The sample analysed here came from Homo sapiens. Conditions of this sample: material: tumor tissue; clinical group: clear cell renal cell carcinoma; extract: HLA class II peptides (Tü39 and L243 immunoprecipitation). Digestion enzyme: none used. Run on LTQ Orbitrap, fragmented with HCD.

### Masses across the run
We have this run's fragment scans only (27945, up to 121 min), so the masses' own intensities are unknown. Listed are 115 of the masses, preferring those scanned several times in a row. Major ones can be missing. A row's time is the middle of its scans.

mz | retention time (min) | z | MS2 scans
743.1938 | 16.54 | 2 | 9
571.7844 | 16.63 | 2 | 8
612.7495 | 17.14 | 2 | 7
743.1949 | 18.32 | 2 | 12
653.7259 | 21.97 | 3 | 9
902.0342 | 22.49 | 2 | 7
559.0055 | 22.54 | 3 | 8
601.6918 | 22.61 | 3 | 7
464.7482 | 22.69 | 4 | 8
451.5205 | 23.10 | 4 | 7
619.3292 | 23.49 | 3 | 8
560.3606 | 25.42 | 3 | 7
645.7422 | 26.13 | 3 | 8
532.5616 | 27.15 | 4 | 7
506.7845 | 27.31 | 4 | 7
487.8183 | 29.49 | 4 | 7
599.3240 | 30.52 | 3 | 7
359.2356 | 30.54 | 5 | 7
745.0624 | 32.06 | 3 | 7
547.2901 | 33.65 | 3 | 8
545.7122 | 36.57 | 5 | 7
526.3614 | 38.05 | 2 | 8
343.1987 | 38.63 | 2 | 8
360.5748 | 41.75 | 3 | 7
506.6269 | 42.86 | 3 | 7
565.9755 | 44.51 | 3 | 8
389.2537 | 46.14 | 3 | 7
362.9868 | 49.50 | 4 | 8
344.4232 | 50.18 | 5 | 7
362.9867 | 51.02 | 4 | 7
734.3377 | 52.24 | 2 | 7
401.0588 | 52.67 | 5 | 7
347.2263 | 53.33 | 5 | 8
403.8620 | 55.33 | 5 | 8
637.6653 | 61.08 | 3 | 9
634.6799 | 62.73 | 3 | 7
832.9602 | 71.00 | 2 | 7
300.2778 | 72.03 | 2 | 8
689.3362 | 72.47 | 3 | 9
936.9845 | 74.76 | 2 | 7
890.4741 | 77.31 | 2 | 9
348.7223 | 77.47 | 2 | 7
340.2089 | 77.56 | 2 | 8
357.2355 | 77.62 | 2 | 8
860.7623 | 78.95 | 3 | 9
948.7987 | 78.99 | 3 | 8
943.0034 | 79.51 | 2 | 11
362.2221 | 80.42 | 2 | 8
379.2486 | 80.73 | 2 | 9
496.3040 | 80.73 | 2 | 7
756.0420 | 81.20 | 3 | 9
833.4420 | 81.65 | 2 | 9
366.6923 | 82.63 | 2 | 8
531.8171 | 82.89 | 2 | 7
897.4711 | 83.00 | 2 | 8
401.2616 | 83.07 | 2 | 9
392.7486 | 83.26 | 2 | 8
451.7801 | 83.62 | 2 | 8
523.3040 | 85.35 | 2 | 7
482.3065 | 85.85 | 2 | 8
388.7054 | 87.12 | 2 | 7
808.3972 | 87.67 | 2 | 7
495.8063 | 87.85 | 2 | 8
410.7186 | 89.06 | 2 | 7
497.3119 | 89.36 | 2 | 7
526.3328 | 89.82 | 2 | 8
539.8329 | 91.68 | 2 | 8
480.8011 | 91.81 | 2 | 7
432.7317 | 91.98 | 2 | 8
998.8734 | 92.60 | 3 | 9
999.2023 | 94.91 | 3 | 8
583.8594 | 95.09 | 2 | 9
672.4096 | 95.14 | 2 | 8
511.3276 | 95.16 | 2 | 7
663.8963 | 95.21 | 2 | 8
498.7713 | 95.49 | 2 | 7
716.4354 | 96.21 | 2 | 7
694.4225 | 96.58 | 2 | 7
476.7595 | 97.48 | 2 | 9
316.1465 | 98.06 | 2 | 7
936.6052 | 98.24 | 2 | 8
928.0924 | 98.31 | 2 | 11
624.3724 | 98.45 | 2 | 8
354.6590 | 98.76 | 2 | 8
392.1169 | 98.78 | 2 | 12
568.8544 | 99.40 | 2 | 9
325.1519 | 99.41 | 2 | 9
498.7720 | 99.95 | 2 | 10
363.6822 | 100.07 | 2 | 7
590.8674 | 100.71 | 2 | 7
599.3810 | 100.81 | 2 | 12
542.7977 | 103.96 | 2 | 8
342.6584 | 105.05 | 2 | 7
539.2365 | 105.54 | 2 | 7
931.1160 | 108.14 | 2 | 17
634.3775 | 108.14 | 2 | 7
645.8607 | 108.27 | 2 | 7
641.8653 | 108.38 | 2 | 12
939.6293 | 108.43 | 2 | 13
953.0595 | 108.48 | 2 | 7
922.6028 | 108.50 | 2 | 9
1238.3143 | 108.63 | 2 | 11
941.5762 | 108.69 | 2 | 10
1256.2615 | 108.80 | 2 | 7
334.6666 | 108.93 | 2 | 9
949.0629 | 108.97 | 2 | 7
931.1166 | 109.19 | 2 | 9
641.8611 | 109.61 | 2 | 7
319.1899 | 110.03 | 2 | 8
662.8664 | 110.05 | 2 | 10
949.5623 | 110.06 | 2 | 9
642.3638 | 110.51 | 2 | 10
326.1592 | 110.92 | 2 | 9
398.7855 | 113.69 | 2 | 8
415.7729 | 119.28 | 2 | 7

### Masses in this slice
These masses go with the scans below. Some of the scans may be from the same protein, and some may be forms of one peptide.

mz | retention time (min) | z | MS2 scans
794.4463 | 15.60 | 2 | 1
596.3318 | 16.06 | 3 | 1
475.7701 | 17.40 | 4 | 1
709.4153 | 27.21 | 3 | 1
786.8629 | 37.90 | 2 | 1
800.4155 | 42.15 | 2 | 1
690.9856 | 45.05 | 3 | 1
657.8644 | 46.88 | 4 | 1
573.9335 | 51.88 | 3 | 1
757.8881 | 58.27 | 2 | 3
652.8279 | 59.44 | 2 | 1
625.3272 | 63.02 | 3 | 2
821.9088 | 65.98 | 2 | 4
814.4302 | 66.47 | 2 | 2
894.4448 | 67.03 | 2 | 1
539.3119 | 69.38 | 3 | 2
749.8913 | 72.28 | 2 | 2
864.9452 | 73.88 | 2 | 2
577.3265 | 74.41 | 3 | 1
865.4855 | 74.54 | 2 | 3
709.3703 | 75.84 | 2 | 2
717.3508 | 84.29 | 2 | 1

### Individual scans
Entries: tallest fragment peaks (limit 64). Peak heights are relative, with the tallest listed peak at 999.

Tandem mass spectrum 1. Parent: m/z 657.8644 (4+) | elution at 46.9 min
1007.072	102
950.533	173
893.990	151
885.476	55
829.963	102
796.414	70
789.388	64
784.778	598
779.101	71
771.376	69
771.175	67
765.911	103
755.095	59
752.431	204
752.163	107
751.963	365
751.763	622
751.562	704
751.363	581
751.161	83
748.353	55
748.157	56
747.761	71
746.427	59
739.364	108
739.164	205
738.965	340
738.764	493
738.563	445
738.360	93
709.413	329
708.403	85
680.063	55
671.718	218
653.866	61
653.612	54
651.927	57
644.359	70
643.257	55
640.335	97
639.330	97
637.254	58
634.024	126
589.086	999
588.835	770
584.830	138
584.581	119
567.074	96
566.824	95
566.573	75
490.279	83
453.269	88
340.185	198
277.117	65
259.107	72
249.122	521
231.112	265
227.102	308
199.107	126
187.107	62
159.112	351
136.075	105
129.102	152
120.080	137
Peaks accounted for:
| m/z | ion |
|---|---|
| 796.414 | y7 |
| 644.359 | y12++ |
| 708.403 | y13++ |
| 765.911 | y14++ |
| 829.963 | y15++ |
| 893.990 | y16++ |
| 950.533 | y17++ |
| 634.024 | y17+++ |
| 1007.072 | y18++ |
| 671.718 | y18+++ |
| 709.413 | y19+++ |
| 752.431 | y20+++ |
| 784.778 | y21+++ |
| 588.835 | y21++++ |
| 277.117 | b2 |
| 885.476 | y16-NH3++ |
| 259.107 | b2-H2O |
| 249.122 | a2 |
| 653.612 | precursor-NH3++++ |
| 340.185 | int(PEI) |
| 453.269 | int(PEII) |
| 120.080 | immonium F |
| 589.086 | y21++++ M+1 |
| 653.866 | precursor-NH3++++ M+1 |
Candidate: EFPEIIIQKDKAIVAHNRHGNKA
Confidence: 99%
Competing matches: n/a
Source protein: Platelet endothelial cell adhesion molecule (PECAM1, P16284)

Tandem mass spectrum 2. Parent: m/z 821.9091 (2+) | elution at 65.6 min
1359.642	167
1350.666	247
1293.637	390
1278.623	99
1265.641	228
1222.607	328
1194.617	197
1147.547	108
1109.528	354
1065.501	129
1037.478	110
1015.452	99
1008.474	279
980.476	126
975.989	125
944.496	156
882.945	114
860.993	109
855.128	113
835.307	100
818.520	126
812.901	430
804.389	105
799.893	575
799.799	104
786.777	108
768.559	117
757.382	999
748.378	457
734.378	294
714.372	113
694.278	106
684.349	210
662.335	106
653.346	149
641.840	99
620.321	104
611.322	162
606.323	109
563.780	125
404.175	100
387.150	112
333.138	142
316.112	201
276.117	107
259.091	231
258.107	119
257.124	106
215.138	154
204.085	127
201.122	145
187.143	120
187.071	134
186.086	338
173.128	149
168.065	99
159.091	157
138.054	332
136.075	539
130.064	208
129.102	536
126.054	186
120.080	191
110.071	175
Peaks accounted for:
| m/z | ion |
|---|---|
| 276.117 | y2 |
| 333.138 | y3 |
| 404.175 | y4 |
| 804.389 | y7 |
| 653.346 | b5 |
| 563.780 | b8++ |
| 620.321 | b9++ |
| 684.349 | b11++ |
| 748.378 | b12++ |
| 258.107 | y2-H2O |
| 259.091 | y2-NH3 |
| 316.112 | y3-NH3 |
| 387.150 | y4-NH3 |
| 757.382 | y12-H2O++ |
| 1008.474 | b7-NH3 |
| 1109.528 | b8-NH3 |
| 1222.607 | b9-NH3 |
| 1293.637 | b10-NH3 |
| 1350.666 | b11-NH3 |
| 812.901 | precursor-H2O++ |
| 186.086 | int(GQ) |
| 187.143 | int(TL-CO) |
| 215.138 | int(TL) |
| 257.124 | int(AGQ) |
| 159.091 | immonium W |
Candidate: [-17.0265]-QQTRRWWTLAGQE
Confidence: 99%
Competing matches: n/a
Source protein: Stabilin-1 (STAB1, Q9NY15)

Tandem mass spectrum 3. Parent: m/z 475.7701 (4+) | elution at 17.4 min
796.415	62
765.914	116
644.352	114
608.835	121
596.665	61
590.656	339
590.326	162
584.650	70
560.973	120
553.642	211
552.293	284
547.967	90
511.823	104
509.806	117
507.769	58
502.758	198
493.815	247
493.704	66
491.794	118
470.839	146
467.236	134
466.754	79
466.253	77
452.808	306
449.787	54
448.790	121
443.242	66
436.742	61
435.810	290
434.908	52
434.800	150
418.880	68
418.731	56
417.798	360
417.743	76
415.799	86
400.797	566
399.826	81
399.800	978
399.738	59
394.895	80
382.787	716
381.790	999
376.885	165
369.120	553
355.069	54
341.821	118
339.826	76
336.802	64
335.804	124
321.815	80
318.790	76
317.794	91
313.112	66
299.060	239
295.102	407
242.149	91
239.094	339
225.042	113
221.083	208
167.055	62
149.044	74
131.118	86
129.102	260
Compared with scan 1, this peptide measures about 728.38 Da lighter. Recurring here: scan 1's y7, y12++ and y14++.
Peaks accounted for:
| m/z | ion |
|---|---|
| 796.415 | y7 |
| 467.236 | y8++ |
| 502.758 | y9++ |
| 552.293 | y10++ |
| 608.835 | y11++ |
| 644.352 | y12++ |
| 765.914 | y14++ |
| 553.642 | y15+++ |
| 242.149 | b2 |
Candidate: IQKDKAIVAHNRHGNKA
Confidence: 90%
Competing matches: n/a
Source protein: Platelet endothelial cell adhesion molecule (PECAM1, P16284)

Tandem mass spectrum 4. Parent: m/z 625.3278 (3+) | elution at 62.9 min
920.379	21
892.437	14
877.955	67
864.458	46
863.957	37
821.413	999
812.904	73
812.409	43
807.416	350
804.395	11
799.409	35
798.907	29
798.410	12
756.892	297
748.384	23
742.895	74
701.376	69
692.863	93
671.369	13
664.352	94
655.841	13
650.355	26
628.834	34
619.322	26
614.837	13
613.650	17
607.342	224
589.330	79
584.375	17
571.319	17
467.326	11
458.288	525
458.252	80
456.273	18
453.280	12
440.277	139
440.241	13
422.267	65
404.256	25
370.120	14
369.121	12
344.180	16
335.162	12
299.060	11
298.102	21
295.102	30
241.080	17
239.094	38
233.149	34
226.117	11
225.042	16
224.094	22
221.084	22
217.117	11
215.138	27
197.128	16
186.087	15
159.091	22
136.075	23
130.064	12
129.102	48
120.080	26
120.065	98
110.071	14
Peaks accounted for:
| m/z | ion |
|---|---|
| 120.065 | y1 |
| 233.149 | y2 |
| 628.834 | b9++ |
| 664.352 | b10++ |
| 692.863 | b11++ |
| 756.892 | b12++ |
| 821.413 | b13++ |
| 877.955 | b14++ |
| 215.138 | y2-H2O |
| 344.180 | y3-H2O |
| 655.841 | b10-NH3++ |
| 748.384 | b12-NH3++ |
| 812.409 | b13-H2O++ |
| 812.904 | b13-NH3++ |
| 619.322 | precursor-H2O+++ |
| 186.087 | int(GQ) |
| 159.091 | immonium W |
Candidate: QQTRRWWTLAGQEIT
Confidence: 90%
Competing matches: n/a
Source protein: Stabilin-1 (STAB1, Q9NY15)

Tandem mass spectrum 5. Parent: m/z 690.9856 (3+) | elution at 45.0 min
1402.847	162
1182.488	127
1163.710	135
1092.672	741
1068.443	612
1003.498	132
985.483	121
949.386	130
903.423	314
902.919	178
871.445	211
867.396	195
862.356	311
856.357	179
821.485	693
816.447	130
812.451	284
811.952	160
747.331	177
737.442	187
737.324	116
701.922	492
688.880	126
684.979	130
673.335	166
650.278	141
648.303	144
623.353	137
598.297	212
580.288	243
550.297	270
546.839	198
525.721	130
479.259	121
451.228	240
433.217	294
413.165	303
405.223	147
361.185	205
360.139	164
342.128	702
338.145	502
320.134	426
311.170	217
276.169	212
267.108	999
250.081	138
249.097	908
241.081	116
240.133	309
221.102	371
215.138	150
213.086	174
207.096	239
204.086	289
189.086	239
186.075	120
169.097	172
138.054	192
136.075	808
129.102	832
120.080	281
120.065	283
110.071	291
Peaks accounted for:
| m/z | ion |
|---|---|
| 120.065 | y1 |
| 207.096 | y2 |
| 856.357 | y7 |
| 1068.443 | y9 |
| 1182.488 | y10 |
| 737.324 | y12++ |
| 867.396 | y14++ |
| 902.919 | y15++ |
| 267.108 | b2 |
| 338.145 | b3 |
| 451.228 | b4 |
| 598.297 | b5 |
| 1003.498 | b8 |
| 189.086 | y2-H2O |
| 525.721 | y9-H2O++ |
| 249.097 | b2-H2O |
| 320.134 | b3-H2O |
| 433.217 | b4-H2O |
| 580.288 | b5-H2O |
| 871.445 | b7-H2O |
| 985.483 | b8-H2O |
| 684.979 | precursor-H2O+++ |
| 213.086 | int(PD) |
| 276.169 | int(FK) |
| 342.128 | int(PDE) |
| 747.331 | int(PDEKNY) |
| 110.071 | immonium H |
| 120.080 | immonium F |
| 136.075 | immonium Y |
| 903.423 | y15++ M+1 |
Candidate: EHALFKYNPDEKNYDST
Confidence: 99%
Competing matches: n/a
Source protein: Disintegrin and metalloproteinase domain-containing protein 28 (ADAM28, Q9UKQ2)

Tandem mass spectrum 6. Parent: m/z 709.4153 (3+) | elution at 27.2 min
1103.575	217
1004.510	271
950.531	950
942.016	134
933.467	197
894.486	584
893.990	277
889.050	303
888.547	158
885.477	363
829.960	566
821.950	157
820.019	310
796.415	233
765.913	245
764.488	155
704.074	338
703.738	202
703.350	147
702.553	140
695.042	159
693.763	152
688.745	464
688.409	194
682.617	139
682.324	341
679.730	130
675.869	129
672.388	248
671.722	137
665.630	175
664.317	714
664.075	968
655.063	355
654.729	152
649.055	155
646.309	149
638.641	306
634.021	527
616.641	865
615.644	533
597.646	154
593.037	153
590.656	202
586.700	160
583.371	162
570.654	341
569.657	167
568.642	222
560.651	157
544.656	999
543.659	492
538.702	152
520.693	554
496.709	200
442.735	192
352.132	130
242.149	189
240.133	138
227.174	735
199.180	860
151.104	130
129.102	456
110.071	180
Relative to scan 1, this peptide measures about 502.20 Da lighter. The peaks in common include that scan's y7, y14++, y15++, y16++, y17++, y17+++ and y18+++.
Peaks accounted for:
| m/z | ion |
|---|---|
| 796.415 | y7 |
| 933.467 | y8 |
| 1004.510 | y9 |
| 1103.575 | y10 |
| 765.913 | y14++ |
| 829.960 | y15++ |
| 893.990 | y16++ |
| 950.531 | y17++ |
| 634.021 | y17+++ |
| 671.722 | y18+++ |
| 227.174 | b2 |
| 885.477 | y16-NH3++ |
| 942.016 | y17-NH3++ |
| 199.180 | a2 |
| 703.738 | precursor-NH3+++ |
| 110.071 | immonium H |
| 704.074 | precursor-NH3+++ M+1 |
| 894.486 | y16++ M+1 |
Candidate: IIIQKDKAIVAHNRHGNKA
Confidence: 90%
Competing matches: n/a
Source protein: Platelet endothelial cell adhesion molecule (PECAM1, P16284)

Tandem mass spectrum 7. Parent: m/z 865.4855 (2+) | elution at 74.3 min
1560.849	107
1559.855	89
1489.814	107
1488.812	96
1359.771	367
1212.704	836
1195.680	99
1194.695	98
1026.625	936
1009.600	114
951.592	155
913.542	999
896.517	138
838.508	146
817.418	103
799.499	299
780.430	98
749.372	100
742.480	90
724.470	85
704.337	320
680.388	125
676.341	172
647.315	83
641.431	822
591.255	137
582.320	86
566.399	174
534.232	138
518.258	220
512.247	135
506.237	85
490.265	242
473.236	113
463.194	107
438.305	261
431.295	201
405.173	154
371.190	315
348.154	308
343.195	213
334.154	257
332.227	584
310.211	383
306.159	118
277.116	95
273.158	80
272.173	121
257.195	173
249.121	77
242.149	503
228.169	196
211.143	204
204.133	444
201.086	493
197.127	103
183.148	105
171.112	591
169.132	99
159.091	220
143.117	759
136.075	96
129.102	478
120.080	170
Peaks accounted for:
| m/z | ion |
|---|---|
| 204.133 | y2 |
| 332.227 | y3 |
| 431.295 | y4 |
| 641.431 | y6 |
| 742.480 | y7 |
| 799.499 | y8 |
| 913.542 | y9 |
| 1026.625 | y10 |
| 1212.704 | y11 |
| 1359.771 | y12 |
| 680.388 | y12++ |
| 1488.812 | y13 |
| 1559.855 | y14 |
| 780.430 | y14++ |
| 171.112 | b2 |
| 242.149 | b3 |
| 371.190 | b4 |
| 518.258 | b5 |
| 704.337 | b6 |
| 817.418 | b7 |
| 724.470 | y7-H2O |
| 896.517 | y9-NH3 |
| 1009.600 | y10-NH3 |
| 1194.695 | y11-H2O |
| 1195.680 | y11-NH3 |
| 143.117 | a2 |
| 343.195 | a4 |
| 490.265 | a5 |
| 676.341 | a6 |
| 183.148 | int(PL-CO) |
| 201.086 | int(AE) |
| 211.143 | int(PL) |
| 228.169 | int(VK) |
| 249.121 | int(EF-CO) |
| 257.195 | int(KK) |
| 277.116 | int(EF) |
| 306.159 | int(FW-CO) |
| 310.211 | int(PLV) |
| 334.154 | int(FW) |
| 348.154 | int(AEF) |
| 438.305 | int(PLVK) |
| 463.194 | int(EFW) |
| 534.232 | int(AEFW) |
| 566.399 | int(PLVKK) |
| 120.080 | immonium F |
| 159.091 | immonium W |
| 1489.814 | y13 M+1 |
| 1560.849 | y14 M+1 |
Candidate: GIAEFWINGTPLVKKG
Confidence: 99%
Competing matches: n/a
Source protein: Serum amyloid P-component (APCS, P02743)

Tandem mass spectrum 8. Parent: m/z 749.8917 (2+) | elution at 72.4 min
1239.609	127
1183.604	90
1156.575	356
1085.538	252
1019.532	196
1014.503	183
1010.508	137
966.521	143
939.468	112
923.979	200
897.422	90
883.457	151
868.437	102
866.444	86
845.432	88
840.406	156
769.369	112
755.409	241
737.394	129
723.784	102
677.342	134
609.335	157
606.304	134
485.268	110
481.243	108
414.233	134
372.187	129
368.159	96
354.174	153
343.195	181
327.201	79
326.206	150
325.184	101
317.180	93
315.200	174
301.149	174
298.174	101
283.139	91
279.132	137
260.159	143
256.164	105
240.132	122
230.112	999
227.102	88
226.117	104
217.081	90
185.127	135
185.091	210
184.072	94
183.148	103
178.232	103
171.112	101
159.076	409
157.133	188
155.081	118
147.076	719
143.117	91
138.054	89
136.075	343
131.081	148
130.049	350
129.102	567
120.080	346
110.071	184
Peaks accounted for:
| m/z | ion |
|---|---|
| 147.076 | y1 |
| 260.159 | y2 |
| 317.180 | y3 |
| 755.409 | y6 |
| 883.457 | y7 |
| 1014.503 | y8 |
| 1085.538 | y9 |
| 1156.575 | y10 |
| 159.076 | b2 |
| 230.112 | b3 |
| 343.195 | b4 |
| 414.233 | b5 |
| 485.268 | b6 |
| 1019.532 | b10 |
| 1239.609 | b12 |
| 130.049 | y1-NH3 |
| 866.444 | y7-NH3 |
| 325.184 | b4-H2O |
| 131.081 | a2 |
| 315.200 | a4 |
| 143.117 | int(GL-CO) |
| 157.133 | int(AI-CO) |
| 171.112 | int(GL) |
| 185.127 | int(AI) |
| 256.164 | int(AAI) |
| 327.201 | int(AAIA) |
| 368.159 | int(FYG) |
| 481.243 | int(FYGL) |
| 120.080 | immonium F |
| 136.075 | immonium Y |
Candidate: SAAIAAMQKFYGLQ
Confidence: 99%
Competing matches: n/a
Source protein: Matrix metalloproteinase-14 (MMP14, P50281)

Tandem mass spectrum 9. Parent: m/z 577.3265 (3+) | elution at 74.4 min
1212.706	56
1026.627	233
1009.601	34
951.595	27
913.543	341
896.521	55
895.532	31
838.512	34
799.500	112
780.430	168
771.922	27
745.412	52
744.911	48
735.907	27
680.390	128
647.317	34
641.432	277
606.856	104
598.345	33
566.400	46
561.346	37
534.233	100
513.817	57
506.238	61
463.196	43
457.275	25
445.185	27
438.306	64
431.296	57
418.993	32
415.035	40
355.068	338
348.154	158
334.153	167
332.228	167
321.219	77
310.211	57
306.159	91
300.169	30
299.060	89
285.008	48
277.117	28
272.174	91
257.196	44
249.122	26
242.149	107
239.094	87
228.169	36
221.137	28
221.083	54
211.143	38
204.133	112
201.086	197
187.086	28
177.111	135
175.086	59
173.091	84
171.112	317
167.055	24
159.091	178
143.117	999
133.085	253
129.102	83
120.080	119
The same neutral mass as scan 7, in a different charge state and at about the same time. The peaks in common include scan 7's y4, y6, y8, y9, y10, y11, y12++ and y14++.
Peaks accounted for:
| m/z | ion |
|---|---|
| 204.133 | y2 |
| 332.228 | y3 |
| 431.296 | y4 |
| 641.432 | y6 |
| 321.219 | y6++ |
| 799.500 | y8 |
| 913.543 | y9 |
| 457.275 | y9++ |
| 1026.627 | y10 |
| 513.817 | y10++ |
| 1212.706 | y11 |
| 606.856 | y11++ |
| 680.390 | y12++ |
| 744.911 | y13++ |
| 780.430 | y14++ |
| 171.112 | b2 |
| 242.149 | b3 |
| 895.532 | y9-H2O |
| 896.521 | y9-NH3 |
| 1009.601 | y10-NH3 |
| 598.345 | y11-NH3++ |
| 735.907 | y13-H2O++ |
| 771.922 | y14-NH3++ |
| 143.117 | a2 |
| 173.091 | int(AE-CO) |
| 201.086 | int(AE) |
| 211.143 | int(PL) |
| 228.169 | int(VK) |
| 249.122 | int(EF-CO) |
| 257.196 | int(KK) |
| 272.174 | int(WI-CO) |
| 277.117 | int(EF) |
| 300.169 | int(WI) |
| 306.159 | int(FW-CO) |
| 310.211 | int(PLV) |
| 334.153 | int(FW) |
| 348.154 | int(AEF) |
| 438.306 | int(PLVK) |
| 445.185 | int(EFW-H2O) |
| 463.196 | int(EFW) |
| 534.233 | int(AEFW) |
| 566.400 | int(PLVKK) |
| 120.080 | immonium F |
| 159.091 | immonium W |
| 745.412 | y13++ M+1 |
Candidate: GIAEFWINGTPLVKKG
Confidence: 99%
Competing matches: n/a
Source protein: Serum amyloid P-component (APCS, P02743)

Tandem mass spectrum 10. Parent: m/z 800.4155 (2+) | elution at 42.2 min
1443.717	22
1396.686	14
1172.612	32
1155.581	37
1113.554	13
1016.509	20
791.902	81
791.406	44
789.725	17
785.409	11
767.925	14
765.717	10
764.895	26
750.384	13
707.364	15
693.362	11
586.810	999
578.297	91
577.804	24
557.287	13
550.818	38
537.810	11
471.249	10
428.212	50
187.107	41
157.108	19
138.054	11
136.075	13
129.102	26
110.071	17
Peaks accounted for:
| m/z | ion |
|---|---|
| 187.107 | y2 |
| 428.212 | y5 |
| 1443.717 | y14 |
| 1172.612 | b10 |
| 586.810 | b10++ |
| 707.364 | b13++ |
| 471.249 | b8-NH3++ |
| 1155.581 | b10-NH3 |
| 577.804 | b10-H2O++ |
| 578.297 | b10-NH3++ |
| 1396.686 | b13-NH3 |
| 791.406 | precursor-H2O++ |
| 791.902 | precursor-NH3++ |
| 136.075 | immonium Y |
Candidate: RPGQYIRSVDPGSPA
Confidence: 60%
Competing matches: n/a
Source protein: Na(+)/H(+) exchange regulatory cofactor NHE-RF2 (NHERF2, Q15599), if the peptide is right

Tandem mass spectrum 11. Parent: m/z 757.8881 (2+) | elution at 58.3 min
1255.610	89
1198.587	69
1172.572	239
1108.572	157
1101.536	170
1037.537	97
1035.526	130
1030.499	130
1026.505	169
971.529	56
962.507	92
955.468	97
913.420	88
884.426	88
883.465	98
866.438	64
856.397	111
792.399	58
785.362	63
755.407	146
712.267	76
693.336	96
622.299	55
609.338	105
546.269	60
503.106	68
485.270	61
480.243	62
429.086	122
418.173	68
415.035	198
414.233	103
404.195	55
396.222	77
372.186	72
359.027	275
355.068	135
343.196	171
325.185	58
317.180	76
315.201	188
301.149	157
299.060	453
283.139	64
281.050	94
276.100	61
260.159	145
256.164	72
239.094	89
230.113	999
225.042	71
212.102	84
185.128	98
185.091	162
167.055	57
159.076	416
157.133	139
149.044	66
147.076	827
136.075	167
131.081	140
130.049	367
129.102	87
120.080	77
Compared with scan 8, the neutral mass is about 15.99 Da heavier. The peaks in common include scan 8's b4, b5, b6, y1, y2, y3, y6 and y7. Moved by the same mass: that scan's b10 to 1035.526, b12 to 1255.610, y8 to 1030.499, y9 to 1101.536, y10 to 1172.572.
Peaks accounted for:
| m/z | ion |
|---|---|
| 147.076 | y1 |
| 260.159 | y2 |
| 317.180 | y3 |
| 480.243 | y4 |
| 755.407 | y6 |
| 883.465 | y7 |
| 1030.499 | y8 |
| 1101.536 | y9 |
| 1172.572 | y10 |
| 159.076 | b2 |
| 230.113 | b3 |
| 343.196 | b4 |
| 414.233 | b5 |
| 485.270 | b6 |
| 1035.526 | b10 |
| 1198.587 | b11 |
| 1255.610 | b12 |
| 130.049 | y1-NH3 |
| 866.438 | y7-NH3 |
| 1037.537 | y9-CH4SO |
| 1108.572 | y10-CH4SO |
| 212.102 | b3-H2O |
| 325.185 | b4-H2O |
| 396.222 | b5-H2O |
| 971.529 | b10-CH4SO |
| 131.081 | a2 |
| 315.201 | a4 |
| 157.133 | int(AI-CO) |
| 185.128 | int(AI) |
| 256.164 | int(AAI) |
| 276.100 | int(M[+15.9949]Q) |
| 404.195 | int(M[+15.9949]QK) |
| 418.173 | int(AAM[+15.9949]Q) |
| 120.080 | immonium F |
| 136.075 | immonium Y |
Candidate: SAAIAAM[+15.9949]QKFYGLQ
Confidence: 99%
Competing matches: n/a
Source protein: Matrix metalloproteinase-14 (MMP14, P50281)

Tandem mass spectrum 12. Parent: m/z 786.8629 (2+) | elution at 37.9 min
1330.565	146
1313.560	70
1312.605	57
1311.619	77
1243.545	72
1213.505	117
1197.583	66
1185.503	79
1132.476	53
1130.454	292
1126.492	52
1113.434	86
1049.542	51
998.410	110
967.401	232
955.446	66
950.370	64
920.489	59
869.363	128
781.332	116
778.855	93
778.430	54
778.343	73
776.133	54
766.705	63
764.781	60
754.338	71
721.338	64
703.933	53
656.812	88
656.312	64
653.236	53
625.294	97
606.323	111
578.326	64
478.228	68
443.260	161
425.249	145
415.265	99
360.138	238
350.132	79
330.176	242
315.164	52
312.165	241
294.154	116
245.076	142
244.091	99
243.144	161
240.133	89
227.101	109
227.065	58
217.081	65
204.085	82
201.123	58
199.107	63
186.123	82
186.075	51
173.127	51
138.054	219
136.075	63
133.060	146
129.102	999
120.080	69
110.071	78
Peaks accounted for:
| m/z | ion |
|---|---|
| 133.060 | y1 |
| 653.236 | y5 |
| 781.332 | y6 |
| 967.401 | y8 |
| 1130.454 | y9 |
| 1243.545 | y10 |
| 1330.565 | y11 |
| 243.144 | b3 |
| 330.176 | b4 |
| 443.260 | b5 |
| 606.323 | b6 |
| 920.489 | b9 |
| 1311.619 | b12 |
| 656.312 | b12++ |
| 244.091 | y2-H2O |
| 245.076 | y2-NH3 |
| 950.370 | y8-NH3 |
| 1113.434 | y9-NH3 |
| 1313.560 | y11-NH3 |
| 312.165 | b4-H2O |
| 425.249 | b5-H2O |
| 1049.542 | b10-H2O |
| 415.265 | a5 |
| 578.326 | a6 |
| 778.343 | precursor-NH3++ |
| 173.127 | int(SI-CO) |
| 186.123 | int(GK) |
| 201.123 | int(SI) |
| 315.164 | int(GEK) |
| 350.132 | int(YGE) |
| 478.228 | int(YGEK) |
| 120.080 | immonium F |
| 136.075 | immonium Y |
| 656.812 | b12++ M+1 |
Candidate: GGKSIYGEKFEDEN
Confidence: 99%
Competing matches: n/a
Source protein: Peptidyl-prolyl cis-trans isomerase A (PPIA, P62937)

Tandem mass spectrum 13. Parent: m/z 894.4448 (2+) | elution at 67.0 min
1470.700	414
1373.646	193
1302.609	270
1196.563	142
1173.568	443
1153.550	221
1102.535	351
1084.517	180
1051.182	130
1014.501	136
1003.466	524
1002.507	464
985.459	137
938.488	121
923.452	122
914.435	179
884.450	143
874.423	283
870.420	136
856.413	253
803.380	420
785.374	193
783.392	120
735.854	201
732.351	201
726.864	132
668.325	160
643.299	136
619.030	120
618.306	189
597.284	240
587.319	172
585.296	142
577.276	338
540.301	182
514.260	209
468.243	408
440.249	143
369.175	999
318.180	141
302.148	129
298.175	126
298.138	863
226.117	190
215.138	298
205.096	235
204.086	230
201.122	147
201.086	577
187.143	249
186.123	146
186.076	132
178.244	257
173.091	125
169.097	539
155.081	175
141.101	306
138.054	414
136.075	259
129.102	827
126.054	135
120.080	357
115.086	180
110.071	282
Peaks accounted for:
| m/z | ion |
|---|---|
| 618.306 | y6 |
| 732.351 | y7 |
| 803.380 | y8 |
| 874.423 | y9 |
| 1003.466 | y10 |
| 1102.535 | y11 |
| 1173.568 | y12 |
| 1302.609 | y13 |
| 1373.646 | y14 |
| 205.096 | b2 |
| 318.180 | b3 |
| 1470.700 | b15 |
| 735.854 | b15++ |
| 201.086 | y2-H2O |
| 785.374 | y8-H2O |
| 856.413 | y9-H2O |
| 985.459 | y10-H2O |
| 1084.517 | y11-H2O |
| 643.299 | y13-NH3++ |
| 783.392 | y16-H2O++ |
| 1153.550 | b12-NH3 |
| 726.864 | b15-H2O++ |
| 298.138 | int(PAE) |
| 369.175 | int(PAEA) |
| 468.243 | int(PAEAV) |
| 597.284 | int(PAEAVE) |
| 120.080 | immonium F |
Candidate: FGLPAEAVEAANKGDVEA
Confidence: 99%
Competing matches: n/a
Source protein: Proteasomal ubiquitin receptor ADRM1 (ADRM1, Q16186)

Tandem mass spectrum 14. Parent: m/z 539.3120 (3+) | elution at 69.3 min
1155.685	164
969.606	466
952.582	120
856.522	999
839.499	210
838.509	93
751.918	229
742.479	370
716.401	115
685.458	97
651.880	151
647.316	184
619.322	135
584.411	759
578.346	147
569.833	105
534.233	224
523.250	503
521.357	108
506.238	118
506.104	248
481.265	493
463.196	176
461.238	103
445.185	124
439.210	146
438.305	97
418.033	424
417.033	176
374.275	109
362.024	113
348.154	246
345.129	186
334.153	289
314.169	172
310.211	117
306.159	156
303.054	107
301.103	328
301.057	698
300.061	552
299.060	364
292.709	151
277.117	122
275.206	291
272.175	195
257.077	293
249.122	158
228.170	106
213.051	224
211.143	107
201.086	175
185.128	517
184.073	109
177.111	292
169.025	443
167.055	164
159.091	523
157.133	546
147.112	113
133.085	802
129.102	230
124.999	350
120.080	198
Peaks accounted for:
| m/z | ion |
|---|---|
| 147.112 | y1 |
| 275.206 | y2 |
| 374.275 | y3 |
| 584.411 | y5 |
| 292.709 | y5++ |
| 685.458 | y6 |
| 742.479 | y7 |
| 856.522 | y8 |
| 969.606 | y9 |
| 1155.685 | y10 |
| 578.346 | y10++ |
| 651.880 | y11++ |
| 716.401 | y12++ |
| 751.918 | y13++ |
| 185.128 | b2 |
| 314.169 | b3 |
| 461.238 | b4 |
| 647.316 | b5 |
| 129.102 | y1-H2O |
| 838.509 | y8-H2O |
| 839.499 | y8-NH3 |
| 952.582 | y9-NH3 |
| 569.833 | y10-NH3++ |
| 157.133 | a2 |
| 619.322 | a5 |
| 201.086 | int(AE) |
| 211.143 | int(PL) |
| 228.170 | int(VK) |
| 249.122 | int(EF-CO) |
| 277.117 | int(EF) |
| 306.159 | int(FW-CO) |
| 310.211 | int(PLV) |
| 334.153 | int(FW) |
| 348.154 | int(AEF) |
| 438.305 | int(PLVK) |
| 445.185 | int(EFW-H2O) |
| 463.196 | int(EFW) |
| 534.233 | int(AEFW) |
| 120.080 | immonium F |
| 159.091 | immonium W |
Candidate: IAEFWINGTPLVKK
Confidence: 99%
Competing matches: n/a
Source protein: Serum amyloid P-component (APCS, P02743)

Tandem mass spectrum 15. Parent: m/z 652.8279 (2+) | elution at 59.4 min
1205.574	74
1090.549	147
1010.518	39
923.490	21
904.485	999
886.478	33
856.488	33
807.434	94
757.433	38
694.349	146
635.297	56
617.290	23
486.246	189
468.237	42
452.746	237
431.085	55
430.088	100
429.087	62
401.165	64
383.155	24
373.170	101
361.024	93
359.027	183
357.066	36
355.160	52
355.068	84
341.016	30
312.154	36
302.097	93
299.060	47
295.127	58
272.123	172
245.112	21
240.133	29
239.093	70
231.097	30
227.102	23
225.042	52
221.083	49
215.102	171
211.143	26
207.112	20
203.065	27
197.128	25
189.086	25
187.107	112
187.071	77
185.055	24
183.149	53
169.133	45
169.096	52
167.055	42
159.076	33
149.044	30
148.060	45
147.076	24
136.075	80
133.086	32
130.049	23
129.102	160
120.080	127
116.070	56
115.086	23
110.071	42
Peaks accounted for:
| m/z | ion |
|---|---|
| 148.060 | y1 |
| 295.127 | y2 |
| 694.349 | y6 |
| 807.434 | y7 |
| 904.485 | y8 |
| 452.746 | y8++ |
| 1090.549 | y10 |
| 1205.574 | y11 |
| 215.102 | b2 |
| 272.123 | b3 |
| 401.165 | b4 |
| 923.490 | b9 |
| 1010.518 | b10 |
| 130.049 | y1-H2O |
| 886.478 | y8-H2O |
| 383.155 | b4-H2O |
| 187.107 | a2 |
| 373.170 | a4 |
| 159.076 | int(GE-CO) |
| 183.149 | int(PL-CO) |
| 187.071 | int(GE) |
| 211.143 | int(PL) |
| 227.102 | int(EP) |
| 302.097 | int(DGE) |
| 120.080 | immonium F |
Candidate: VDGEPLGRVSFE
Confidence: 99%
Competing matches: n/a
Source protein: Peptidyl-prolyl cis-trans isomerase A (PPIA, P62937)

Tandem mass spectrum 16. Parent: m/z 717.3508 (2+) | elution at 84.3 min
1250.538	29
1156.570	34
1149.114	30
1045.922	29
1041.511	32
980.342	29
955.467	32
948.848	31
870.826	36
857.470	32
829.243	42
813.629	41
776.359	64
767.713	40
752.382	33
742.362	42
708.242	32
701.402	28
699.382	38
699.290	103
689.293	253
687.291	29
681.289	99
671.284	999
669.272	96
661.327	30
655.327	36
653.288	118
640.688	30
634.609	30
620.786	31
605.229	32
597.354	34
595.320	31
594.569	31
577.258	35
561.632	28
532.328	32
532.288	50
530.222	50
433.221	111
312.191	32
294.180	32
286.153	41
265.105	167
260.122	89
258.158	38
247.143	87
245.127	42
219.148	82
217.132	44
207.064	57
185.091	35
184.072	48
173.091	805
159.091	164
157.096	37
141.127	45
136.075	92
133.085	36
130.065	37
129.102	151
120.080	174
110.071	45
Peaks accounted for:
| m/z | ion |
|---|---|
| 173.091 | y2 |
| 260.122 | y3 |
| 247.143 | b2 |
| 433.221 | b3 |
| 532.288 | b4 |
| 661.327 | b5 |
| 776.359 | b6 |
| 1156.570 | b10-H2O |
| 219.148 | a2 |
| 294.180 | int(PTL-H2O) |
| 312.191 | int(PTL) |
| 530.222 | int(WVED) |
| 120.080 | immonium F |
| 159.091 | immonium W |
Candidate: VFWVEDPTLSSPG
Confidence: 99%
Competing matches: n/a
Source protein: Adhesion G-protein coupled receptor G1 (ADGRG1, Q9Y653)

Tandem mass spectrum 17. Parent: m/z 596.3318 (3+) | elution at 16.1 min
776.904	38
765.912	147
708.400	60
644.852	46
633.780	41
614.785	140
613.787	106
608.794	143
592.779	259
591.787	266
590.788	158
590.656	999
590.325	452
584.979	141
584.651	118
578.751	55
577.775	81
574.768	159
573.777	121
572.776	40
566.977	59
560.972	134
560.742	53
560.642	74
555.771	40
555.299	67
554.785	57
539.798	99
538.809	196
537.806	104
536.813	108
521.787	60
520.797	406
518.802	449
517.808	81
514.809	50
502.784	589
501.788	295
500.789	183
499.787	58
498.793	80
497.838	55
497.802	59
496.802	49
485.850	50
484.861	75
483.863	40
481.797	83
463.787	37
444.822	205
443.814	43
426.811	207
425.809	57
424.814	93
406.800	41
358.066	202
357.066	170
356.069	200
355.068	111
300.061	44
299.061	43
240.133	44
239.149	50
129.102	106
Peaks accounted for:
| m/z | ion |
|---|---|
| 708.400 | y13++ |
| 765.912 | y14++ |
| 239.149 | b2-H2O |
| 240.133 | b2-NH3 |
| 776.904 | b14-NH3++ |
| 590.325 | precursor-H2O+++ |
| 590.656 | precursor-NH3+++ |
Candidate: QKDKAIVAHNRHGNKA
Confidence: 60%
Competing matches: n/a
Source protein: Platelet endothelial cell adhesion molecule (PECAM1, P16284), if the peptide is right

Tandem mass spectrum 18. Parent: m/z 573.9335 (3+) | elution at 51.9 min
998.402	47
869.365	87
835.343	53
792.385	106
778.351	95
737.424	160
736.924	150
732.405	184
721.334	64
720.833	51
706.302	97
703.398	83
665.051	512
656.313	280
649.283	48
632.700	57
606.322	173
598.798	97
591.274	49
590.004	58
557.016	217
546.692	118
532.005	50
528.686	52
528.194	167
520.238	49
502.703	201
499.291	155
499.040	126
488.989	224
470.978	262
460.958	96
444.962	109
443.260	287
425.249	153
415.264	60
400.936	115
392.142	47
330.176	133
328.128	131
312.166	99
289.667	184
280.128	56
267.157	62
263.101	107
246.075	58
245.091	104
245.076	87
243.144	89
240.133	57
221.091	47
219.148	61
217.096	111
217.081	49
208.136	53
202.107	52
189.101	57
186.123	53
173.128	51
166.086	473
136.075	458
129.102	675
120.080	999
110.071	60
Relative to scan 12, this peptide measures about 147.07 Da heavier. Shared peaks include scan 12's b3, b4, b5, b6 and b12++. Shifted by that mass: that scan's y1 to 280.128 (y2 here).
Peaks accounted for:
| m/z | ion |
|---|---|
| 166.086 | y1 |
| 280.128 | y2 |
| 243.144 | b3 |
| 330.176 | b4 |
| 443.260 | b5 |
| 606.322 | b6 |
| 792.385 | b8 |
| 598.798 | b11++ |
| 656.313 | b12++ |
| 720.833 | b13++ |
| 263.101 | y2-NH3 |
| 392.142 | y3-NH3 |
| 312.166 | b4-H2O |
| 425.249 | b5-H2O |
| 415.264 | a5 |
| 520.238 | int(KFED) |
| 120.080 | immonium F |
| 136.075 | immonium Y |
| 721.334 | b13++ M+1 |
Candidate: GGKSIYGEKFEDENF
Confidence: 99%
Competing matches: n/a
Source protein: Peptidyl-prolyl cis-trans isomerase A (PPIA, P62937)

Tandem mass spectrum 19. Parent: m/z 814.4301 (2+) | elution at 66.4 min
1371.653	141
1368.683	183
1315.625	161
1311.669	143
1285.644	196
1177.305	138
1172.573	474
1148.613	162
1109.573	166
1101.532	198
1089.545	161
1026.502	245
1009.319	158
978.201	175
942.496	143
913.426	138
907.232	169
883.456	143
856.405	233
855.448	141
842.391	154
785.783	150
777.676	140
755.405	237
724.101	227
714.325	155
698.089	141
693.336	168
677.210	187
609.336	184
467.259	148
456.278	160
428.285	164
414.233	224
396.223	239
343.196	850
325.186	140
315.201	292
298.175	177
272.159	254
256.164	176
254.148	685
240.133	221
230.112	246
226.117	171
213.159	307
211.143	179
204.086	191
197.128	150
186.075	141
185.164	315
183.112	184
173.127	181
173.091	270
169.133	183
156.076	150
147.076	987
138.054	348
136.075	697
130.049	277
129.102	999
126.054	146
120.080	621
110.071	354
Compared with scan 11, the neutral mass is about 113.08 Da heavier. The peaks in common include scan 11's y1, y6, y7, y9 and y10. Shifted by that mass: that scan's b2 to 272.159 (b3 here), b3 to 343.196 (b4 here), b4 to 456.278 (b5 here), b10 to 1148.613 (b11 here), b11 to 1311.669 (b12 here).
Peaks accounted for:
| m/z | ion |
|---|---|
| 147.076 | y1 |
| 755.405 | y6 |
| 883.456 | y7 |
| 1101.532 | y9 |
| 1172.573 | y10 |
| 1285.644 | y11 |
| 272.159 | b3 |
| 343.196 | b4 |
| 456.278 | b5 |
| 1148.613 | b11 |
| 1311.669 | b12 |
| 1368.683 | b13 |
| 130.049 | y1-NH3 |
| 183.112 | b2-H2O |
| 254.148 | b3-H2O |
| 325.186 | b4-H2O |
| 173.127 | a2 |
| 315.201 | a4 |
| 428.285 | a5 |
| 230.112 | int(SAA) |
| 256.164 | int(AAI) |
| 120.080 | immonium F |
| 136.075 | immonium Y |
Candidate: LSAAIAAM[+15.9949]QKFYGLQ
Confidence: 99%
Competing matches: n/a
Source protein: Matrix metalloproteinase-14 (MMP14, P50281)

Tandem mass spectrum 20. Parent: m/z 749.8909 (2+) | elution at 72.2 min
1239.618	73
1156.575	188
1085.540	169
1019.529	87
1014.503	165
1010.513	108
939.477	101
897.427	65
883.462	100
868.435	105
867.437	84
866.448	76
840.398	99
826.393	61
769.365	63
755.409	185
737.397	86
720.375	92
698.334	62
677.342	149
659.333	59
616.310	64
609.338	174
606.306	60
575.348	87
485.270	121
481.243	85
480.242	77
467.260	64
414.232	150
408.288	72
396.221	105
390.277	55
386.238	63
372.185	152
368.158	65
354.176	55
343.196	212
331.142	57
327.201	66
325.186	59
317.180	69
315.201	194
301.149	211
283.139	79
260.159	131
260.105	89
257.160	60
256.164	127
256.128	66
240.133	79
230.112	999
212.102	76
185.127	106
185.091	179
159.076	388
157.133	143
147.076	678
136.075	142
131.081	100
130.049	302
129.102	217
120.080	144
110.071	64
The same precursor as scan 8 and at about the same time. Shared peaks include scan 8's y1, y2, y3, y6, y7, y8, y9 and y10.
Peaks accounted for:
| m/z | ion |
|---|---|
| 147.076 | y1 |
| 260.159 | y2 |
| 317.180 | y3 |
| 480.242 | y4 |
| 755.409 | y6 |
| 883.462 | y7 |
| 1014.503 | y8 |
| 1085.540 | y9 |
| 1156.575 | y10 |
| 159.076 | b2 |
| 230.112 | b3 |
| 343.196 | b4 |
| 414.232 | b5 |
| 485.270 | b6 |
| 616.310 | b7 |
| 1019.529 | b10 |
| 1239.618 | b12 |
| 130.049 | y1-NH3 |
| 212.102 | b3-H2O |
| 325.186 | b4-H2O |
| 396.221 | b5-H2O |
| 467.260 | b6-H2O |
| 131.081 | a2 |
| 315.201 | a4 |
| 386.238 | a5 |
| 157.133 | int(AI-CO) |
| 185.127 | int(AI) |
| 256.164 | int(AAI) |
| 257.160 | int(QK) |
| 260.105 | int(MQ) |
| 327.201 | int(AAIA) |
| 331.142 | int(AMQ) |
| 368.158 | int(FYG) |
| 481.243 | int(FYGL) |
| 120.080 | immonium F |
| 136.075 | immonium Y |
Candidate: SAAIAAMQKFYGLQ
Confidence: 99%
Competing matches: n/a
Source protein: Matrix metalloproteinase-14 (MMP14, P50281)

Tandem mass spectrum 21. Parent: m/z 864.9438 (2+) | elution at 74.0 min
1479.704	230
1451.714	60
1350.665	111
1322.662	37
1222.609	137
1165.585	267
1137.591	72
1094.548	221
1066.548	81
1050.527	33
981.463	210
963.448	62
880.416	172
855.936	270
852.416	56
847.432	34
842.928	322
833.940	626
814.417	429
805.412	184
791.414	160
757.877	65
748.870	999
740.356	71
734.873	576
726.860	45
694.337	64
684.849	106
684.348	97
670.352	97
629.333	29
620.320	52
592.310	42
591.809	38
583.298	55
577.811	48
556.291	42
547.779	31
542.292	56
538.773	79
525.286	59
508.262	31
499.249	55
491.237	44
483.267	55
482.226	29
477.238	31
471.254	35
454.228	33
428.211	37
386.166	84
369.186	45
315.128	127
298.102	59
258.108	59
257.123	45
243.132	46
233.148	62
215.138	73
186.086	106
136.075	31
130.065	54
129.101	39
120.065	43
Compared with scan 4, the neutral mass is about 145.09 Da lighter. Shared peaks include that scan's y1 and y2. Moved by the same mass, divided by the ion's charge: that scan's b9++ to 556.291 (b8++ here), b10++ to 591.809 (b9++ here), b11++ to 620.320 (b10++ here), b12++ to 684.348 (b11++ here), b13++ to 748.870 (b12++ here).
Peaks accounted for:
| m/z | ion |
|---|---|
| 120.065 | y1 |
| 233.148 | y2 |
| 369.186 | b3 |
| 525.286 | b4 |
| 556.291 | b8++ |
| 591.809 | b9++ |
| 620.320 | b10++ |
| 684.348 | b11++ |
| 748.870 | b12++ |
| 805.412 | b13++ |
| 215.138 | y2-H2O |
| 508.262 | b4-NH3 |
| 694.337 | b5-NH3 |
| 880.416 | b6-NH3 |
| 981.463 | b7-NH3 |
| 491.237 | b7-NH3++ |
| 1094.548 | b8-NH3 |
| 547.779 | b8-NH3++ |
| 1165.585 | b9-NH3 |
| 583.298 | b9-NH3++ |
| 1222.609 | b10-NH3 |
| 1350.665 | b11-NH3 |
| 1479.704 | b12-NH3 |
| 740.356 | b12-NH3++ |
| 855.936 | precursor-H2O++ |
| 186.086 | int(GQ) |
| 243.132 | int(EI) |
| 257.123 | int(AGQ) |
| 258.108 | int(QE) |
| 315.128 | int(GQE) |
| 386.166 | int(AGQE) |
| 428.211 | int(GQEI) |
| 592.310 | b9++ M+1 |
| 684.849 | b11++ M+1 |
Candidate: [-17.0265]-QTRRWWTLAGQEIT
Confidence: 99%
Competing matches: n/a
Source protein: Stabilin-1 (STAB1, Q9NY15)

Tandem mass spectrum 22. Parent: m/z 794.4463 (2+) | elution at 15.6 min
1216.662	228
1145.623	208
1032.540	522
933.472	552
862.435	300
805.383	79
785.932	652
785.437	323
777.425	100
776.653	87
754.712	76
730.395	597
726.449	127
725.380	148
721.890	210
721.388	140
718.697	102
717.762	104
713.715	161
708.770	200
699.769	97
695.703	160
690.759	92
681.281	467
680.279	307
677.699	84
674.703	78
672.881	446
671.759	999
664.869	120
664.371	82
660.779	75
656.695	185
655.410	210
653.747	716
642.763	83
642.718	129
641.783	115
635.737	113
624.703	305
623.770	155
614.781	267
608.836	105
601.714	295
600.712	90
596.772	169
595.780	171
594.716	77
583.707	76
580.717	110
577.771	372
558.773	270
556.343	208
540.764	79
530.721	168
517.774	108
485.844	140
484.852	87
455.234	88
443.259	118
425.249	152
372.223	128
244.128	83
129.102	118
Peaks accounted for:
| m/z | ion |
|---|---|
| 455.234 | y4 |
| 725.380 | y6 |
| 862.435 | y7 |
| 933.472 | y8 |
| 1032.540 | y9 |
| 1145.623 | y10 |
| 1216.662 | y11 |
| 608.836 | y11++ |
| 672.881 | y12++ |
| 730.395 | y13++ |
| 244.128 | b2 |
| 372.223 | b3 |
| 443.259 | b4 |
| 556.343 | b5 |
| 655.410 | b6 |
| 726.449 | b7 |
| 664.371 | b12++ |
| 721.388 | b13++ |
| 129.102 | y1-H2O |
| 425.249 | b4-H2O |
| 785.437 | precursor-H2O++ |
| 785.932 | precursor-NH3++ |
| 664.869 | b12++ M+1 |
| 721.890 | b13++ M+1 |
Candidate: KDKAIVAHNRHGNK
Confidence: 99%
Competing matches: n/a
Source protein: Platelet endothelial cell adhesion molecule (PECAM1, P16284)

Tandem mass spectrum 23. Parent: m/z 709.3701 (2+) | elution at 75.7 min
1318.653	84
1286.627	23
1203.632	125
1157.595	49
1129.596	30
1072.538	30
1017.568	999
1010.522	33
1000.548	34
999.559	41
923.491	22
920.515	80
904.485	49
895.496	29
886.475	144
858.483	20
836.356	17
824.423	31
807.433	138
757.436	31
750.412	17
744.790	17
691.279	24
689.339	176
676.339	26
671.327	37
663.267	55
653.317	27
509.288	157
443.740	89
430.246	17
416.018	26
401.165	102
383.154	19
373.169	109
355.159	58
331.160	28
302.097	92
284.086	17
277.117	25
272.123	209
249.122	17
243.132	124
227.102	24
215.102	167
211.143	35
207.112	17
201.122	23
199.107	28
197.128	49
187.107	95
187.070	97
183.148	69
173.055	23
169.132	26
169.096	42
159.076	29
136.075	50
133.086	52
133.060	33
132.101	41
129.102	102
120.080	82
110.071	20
Against scan 15, this peptide measures about 113.08 Da heavier. The peaks in common include scan 15's b2, b3, b4, b9 and b10. Moved by the same mass, divided by the ion's charge: that scan's y6 to 807.433 (y7 here), y7 to 920.515 (y8 here), y8 to 1017.568 (y9 here), y8++ to 509.288 (y9++ here), y10 to 1203.632 (y11 here).
Peaks accounted for:
| m/z | ion |
|---|---|
| 132.101 | y1 |
| 750.412 | y6 |
| 807.433 | y7 |
| 920.515 | y8 |
| 1017.568 | y9 |
| 509.288 | y9++ |
| 1203.632 | y11 |
| 1318.653 | y12 |
| 215.102 | b2 |
| 272.123 | b3 |
| 401.165 | b4 |
| 824.423 | b8 |
| 923.491 | b9 |
| 1010.522 | b10 |
| 1157.595 | b11 |
| 1286.627 | b12 |
| 243.132 | y2-H2O |
| 999.559 | y9-H2O |
| 1000.548 | y9-NH3 |
| 383.154 | b4-H2O |
| 187.107 | a2 |
| 373.169 | a4 |
| 895.496 | a9 |
| 1129.596 | a11 |
| 159.076 | int(GE-CO) |
| 173.055 | int(DG) |
| 183.148 | int(PL-CO) |
| 187.070 | int(GE) |
| 199.107 | int(EP-CO) |
| 211.143 | int(PL) |
| 227.102 | int(EP) |
| 249.122 | int(FE-CO) |
| 277.117 | int(FE) |
| 284.086 | int(DGE-H2O) |
| 302.097 | int(DGE) |
| 120.080 | immonium F |
Candidate: VDGEPLGRVSFEL
Confidence: 99%
Competing matches: n/a
Source protein: Peptidyl-prolyl cis-trans isomerase A (PPIA, P62937)

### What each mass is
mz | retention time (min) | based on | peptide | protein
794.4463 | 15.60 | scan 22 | KDKAIVAHNRHGNK | PECAM1
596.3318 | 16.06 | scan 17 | QKDKAIVAHNRHGNKA (uncertain) | PECAM1, if the peptide is right
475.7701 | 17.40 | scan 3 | IQKDKAIVAHNRHGNKA | PECAM1
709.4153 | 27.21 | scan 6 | IIIQKDKAIVAHNRHGNKA | PECAM1
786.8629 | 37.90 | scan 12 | GGKSIYGEKFEDEN | PPIA
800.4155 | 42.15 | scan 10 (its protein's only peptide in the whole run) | RPGQYIRSVDPGSPA (uncertain) | NHERF2, if the peptide is right (rests on one peptide)
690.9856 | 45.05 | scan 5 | EHALFKYNPDEKNYDST | ADAM28
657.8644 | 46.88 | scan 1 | EFPEIIIQKDKAIVAHNRHGNKA | PECAM1
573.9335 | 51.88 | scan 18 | GGKSIYGEKFEDENF | PPIA
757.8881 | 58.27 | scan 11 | SAAIAAM[+15.9949]QKFYGLQ | MMP14
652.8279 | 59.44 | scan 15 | VDGEPLGRVSFE | PPIA
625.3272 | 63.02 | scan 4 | QQTRRWWTLAGQEIT | STAB1
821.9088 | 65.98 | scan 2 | [-17.0265]-QQTRRWWTLAGQE | STAB1
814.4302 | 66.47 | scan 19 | LSAAIAAM[+15.9949]QKFYGLQ | MMP14
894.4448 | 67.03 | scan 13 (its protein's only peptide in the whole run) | FGLPAEAVEAANKGDVEA | ADRM1 (rests on one peptide)
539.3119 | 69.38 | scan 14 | IAEFWINGTPLVKK | APCS
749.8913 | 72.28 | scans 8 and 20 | SAAIAAMQKFYGLQ | MMP14
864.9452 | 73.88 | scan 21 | [-17.0265]-QTRRWWTLAGQEIT | STAB1
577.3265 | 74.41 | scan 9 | GIAEFWINGTPLVKKG | APCS
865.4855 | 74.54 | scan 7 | GIAEFWINGTPLVKKG | APCS
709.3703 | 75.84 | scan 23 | VDGEPLGRVSFEL | PPIA
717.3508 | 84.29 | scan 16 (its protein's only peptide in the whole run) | VFWVEDPTLSSPG | ADGRG1 (rests on one peptide)

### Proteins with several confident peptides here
- Scans 1, 3, 6 and 22: 4 peptides of Platelet endothelial cell adhesion molecule (PECAM1, P16284). These scans cover residues 266-288 of its 738 residues. Scan 17 may belong here too.
- Scans 2, 4 and 21: 3 peptides of Stabilin-1 (STAB1, Q9NY15). These scans cover residues 438-452 of its 2570 residues.
- Scans 7, 9 and 14: 2 peptides of Serum amyloid P-component (APCS, P02743). These scans cover residues 122-137 of its 223 residues.
- Scans 8, 11, 19 and 20: 2 peptides of Matrix metalloproteinase-14 (MMP14, P50281). These scans cover residues 61-75 of its 582 residues.
- Scans 12, 15, 18 and 23: 4 peptides of Peptidyl-prolyl cis-trans isomerase A (PPIA, P62937). These scans cover residues 12-24 and 74-88 of its 165 residues.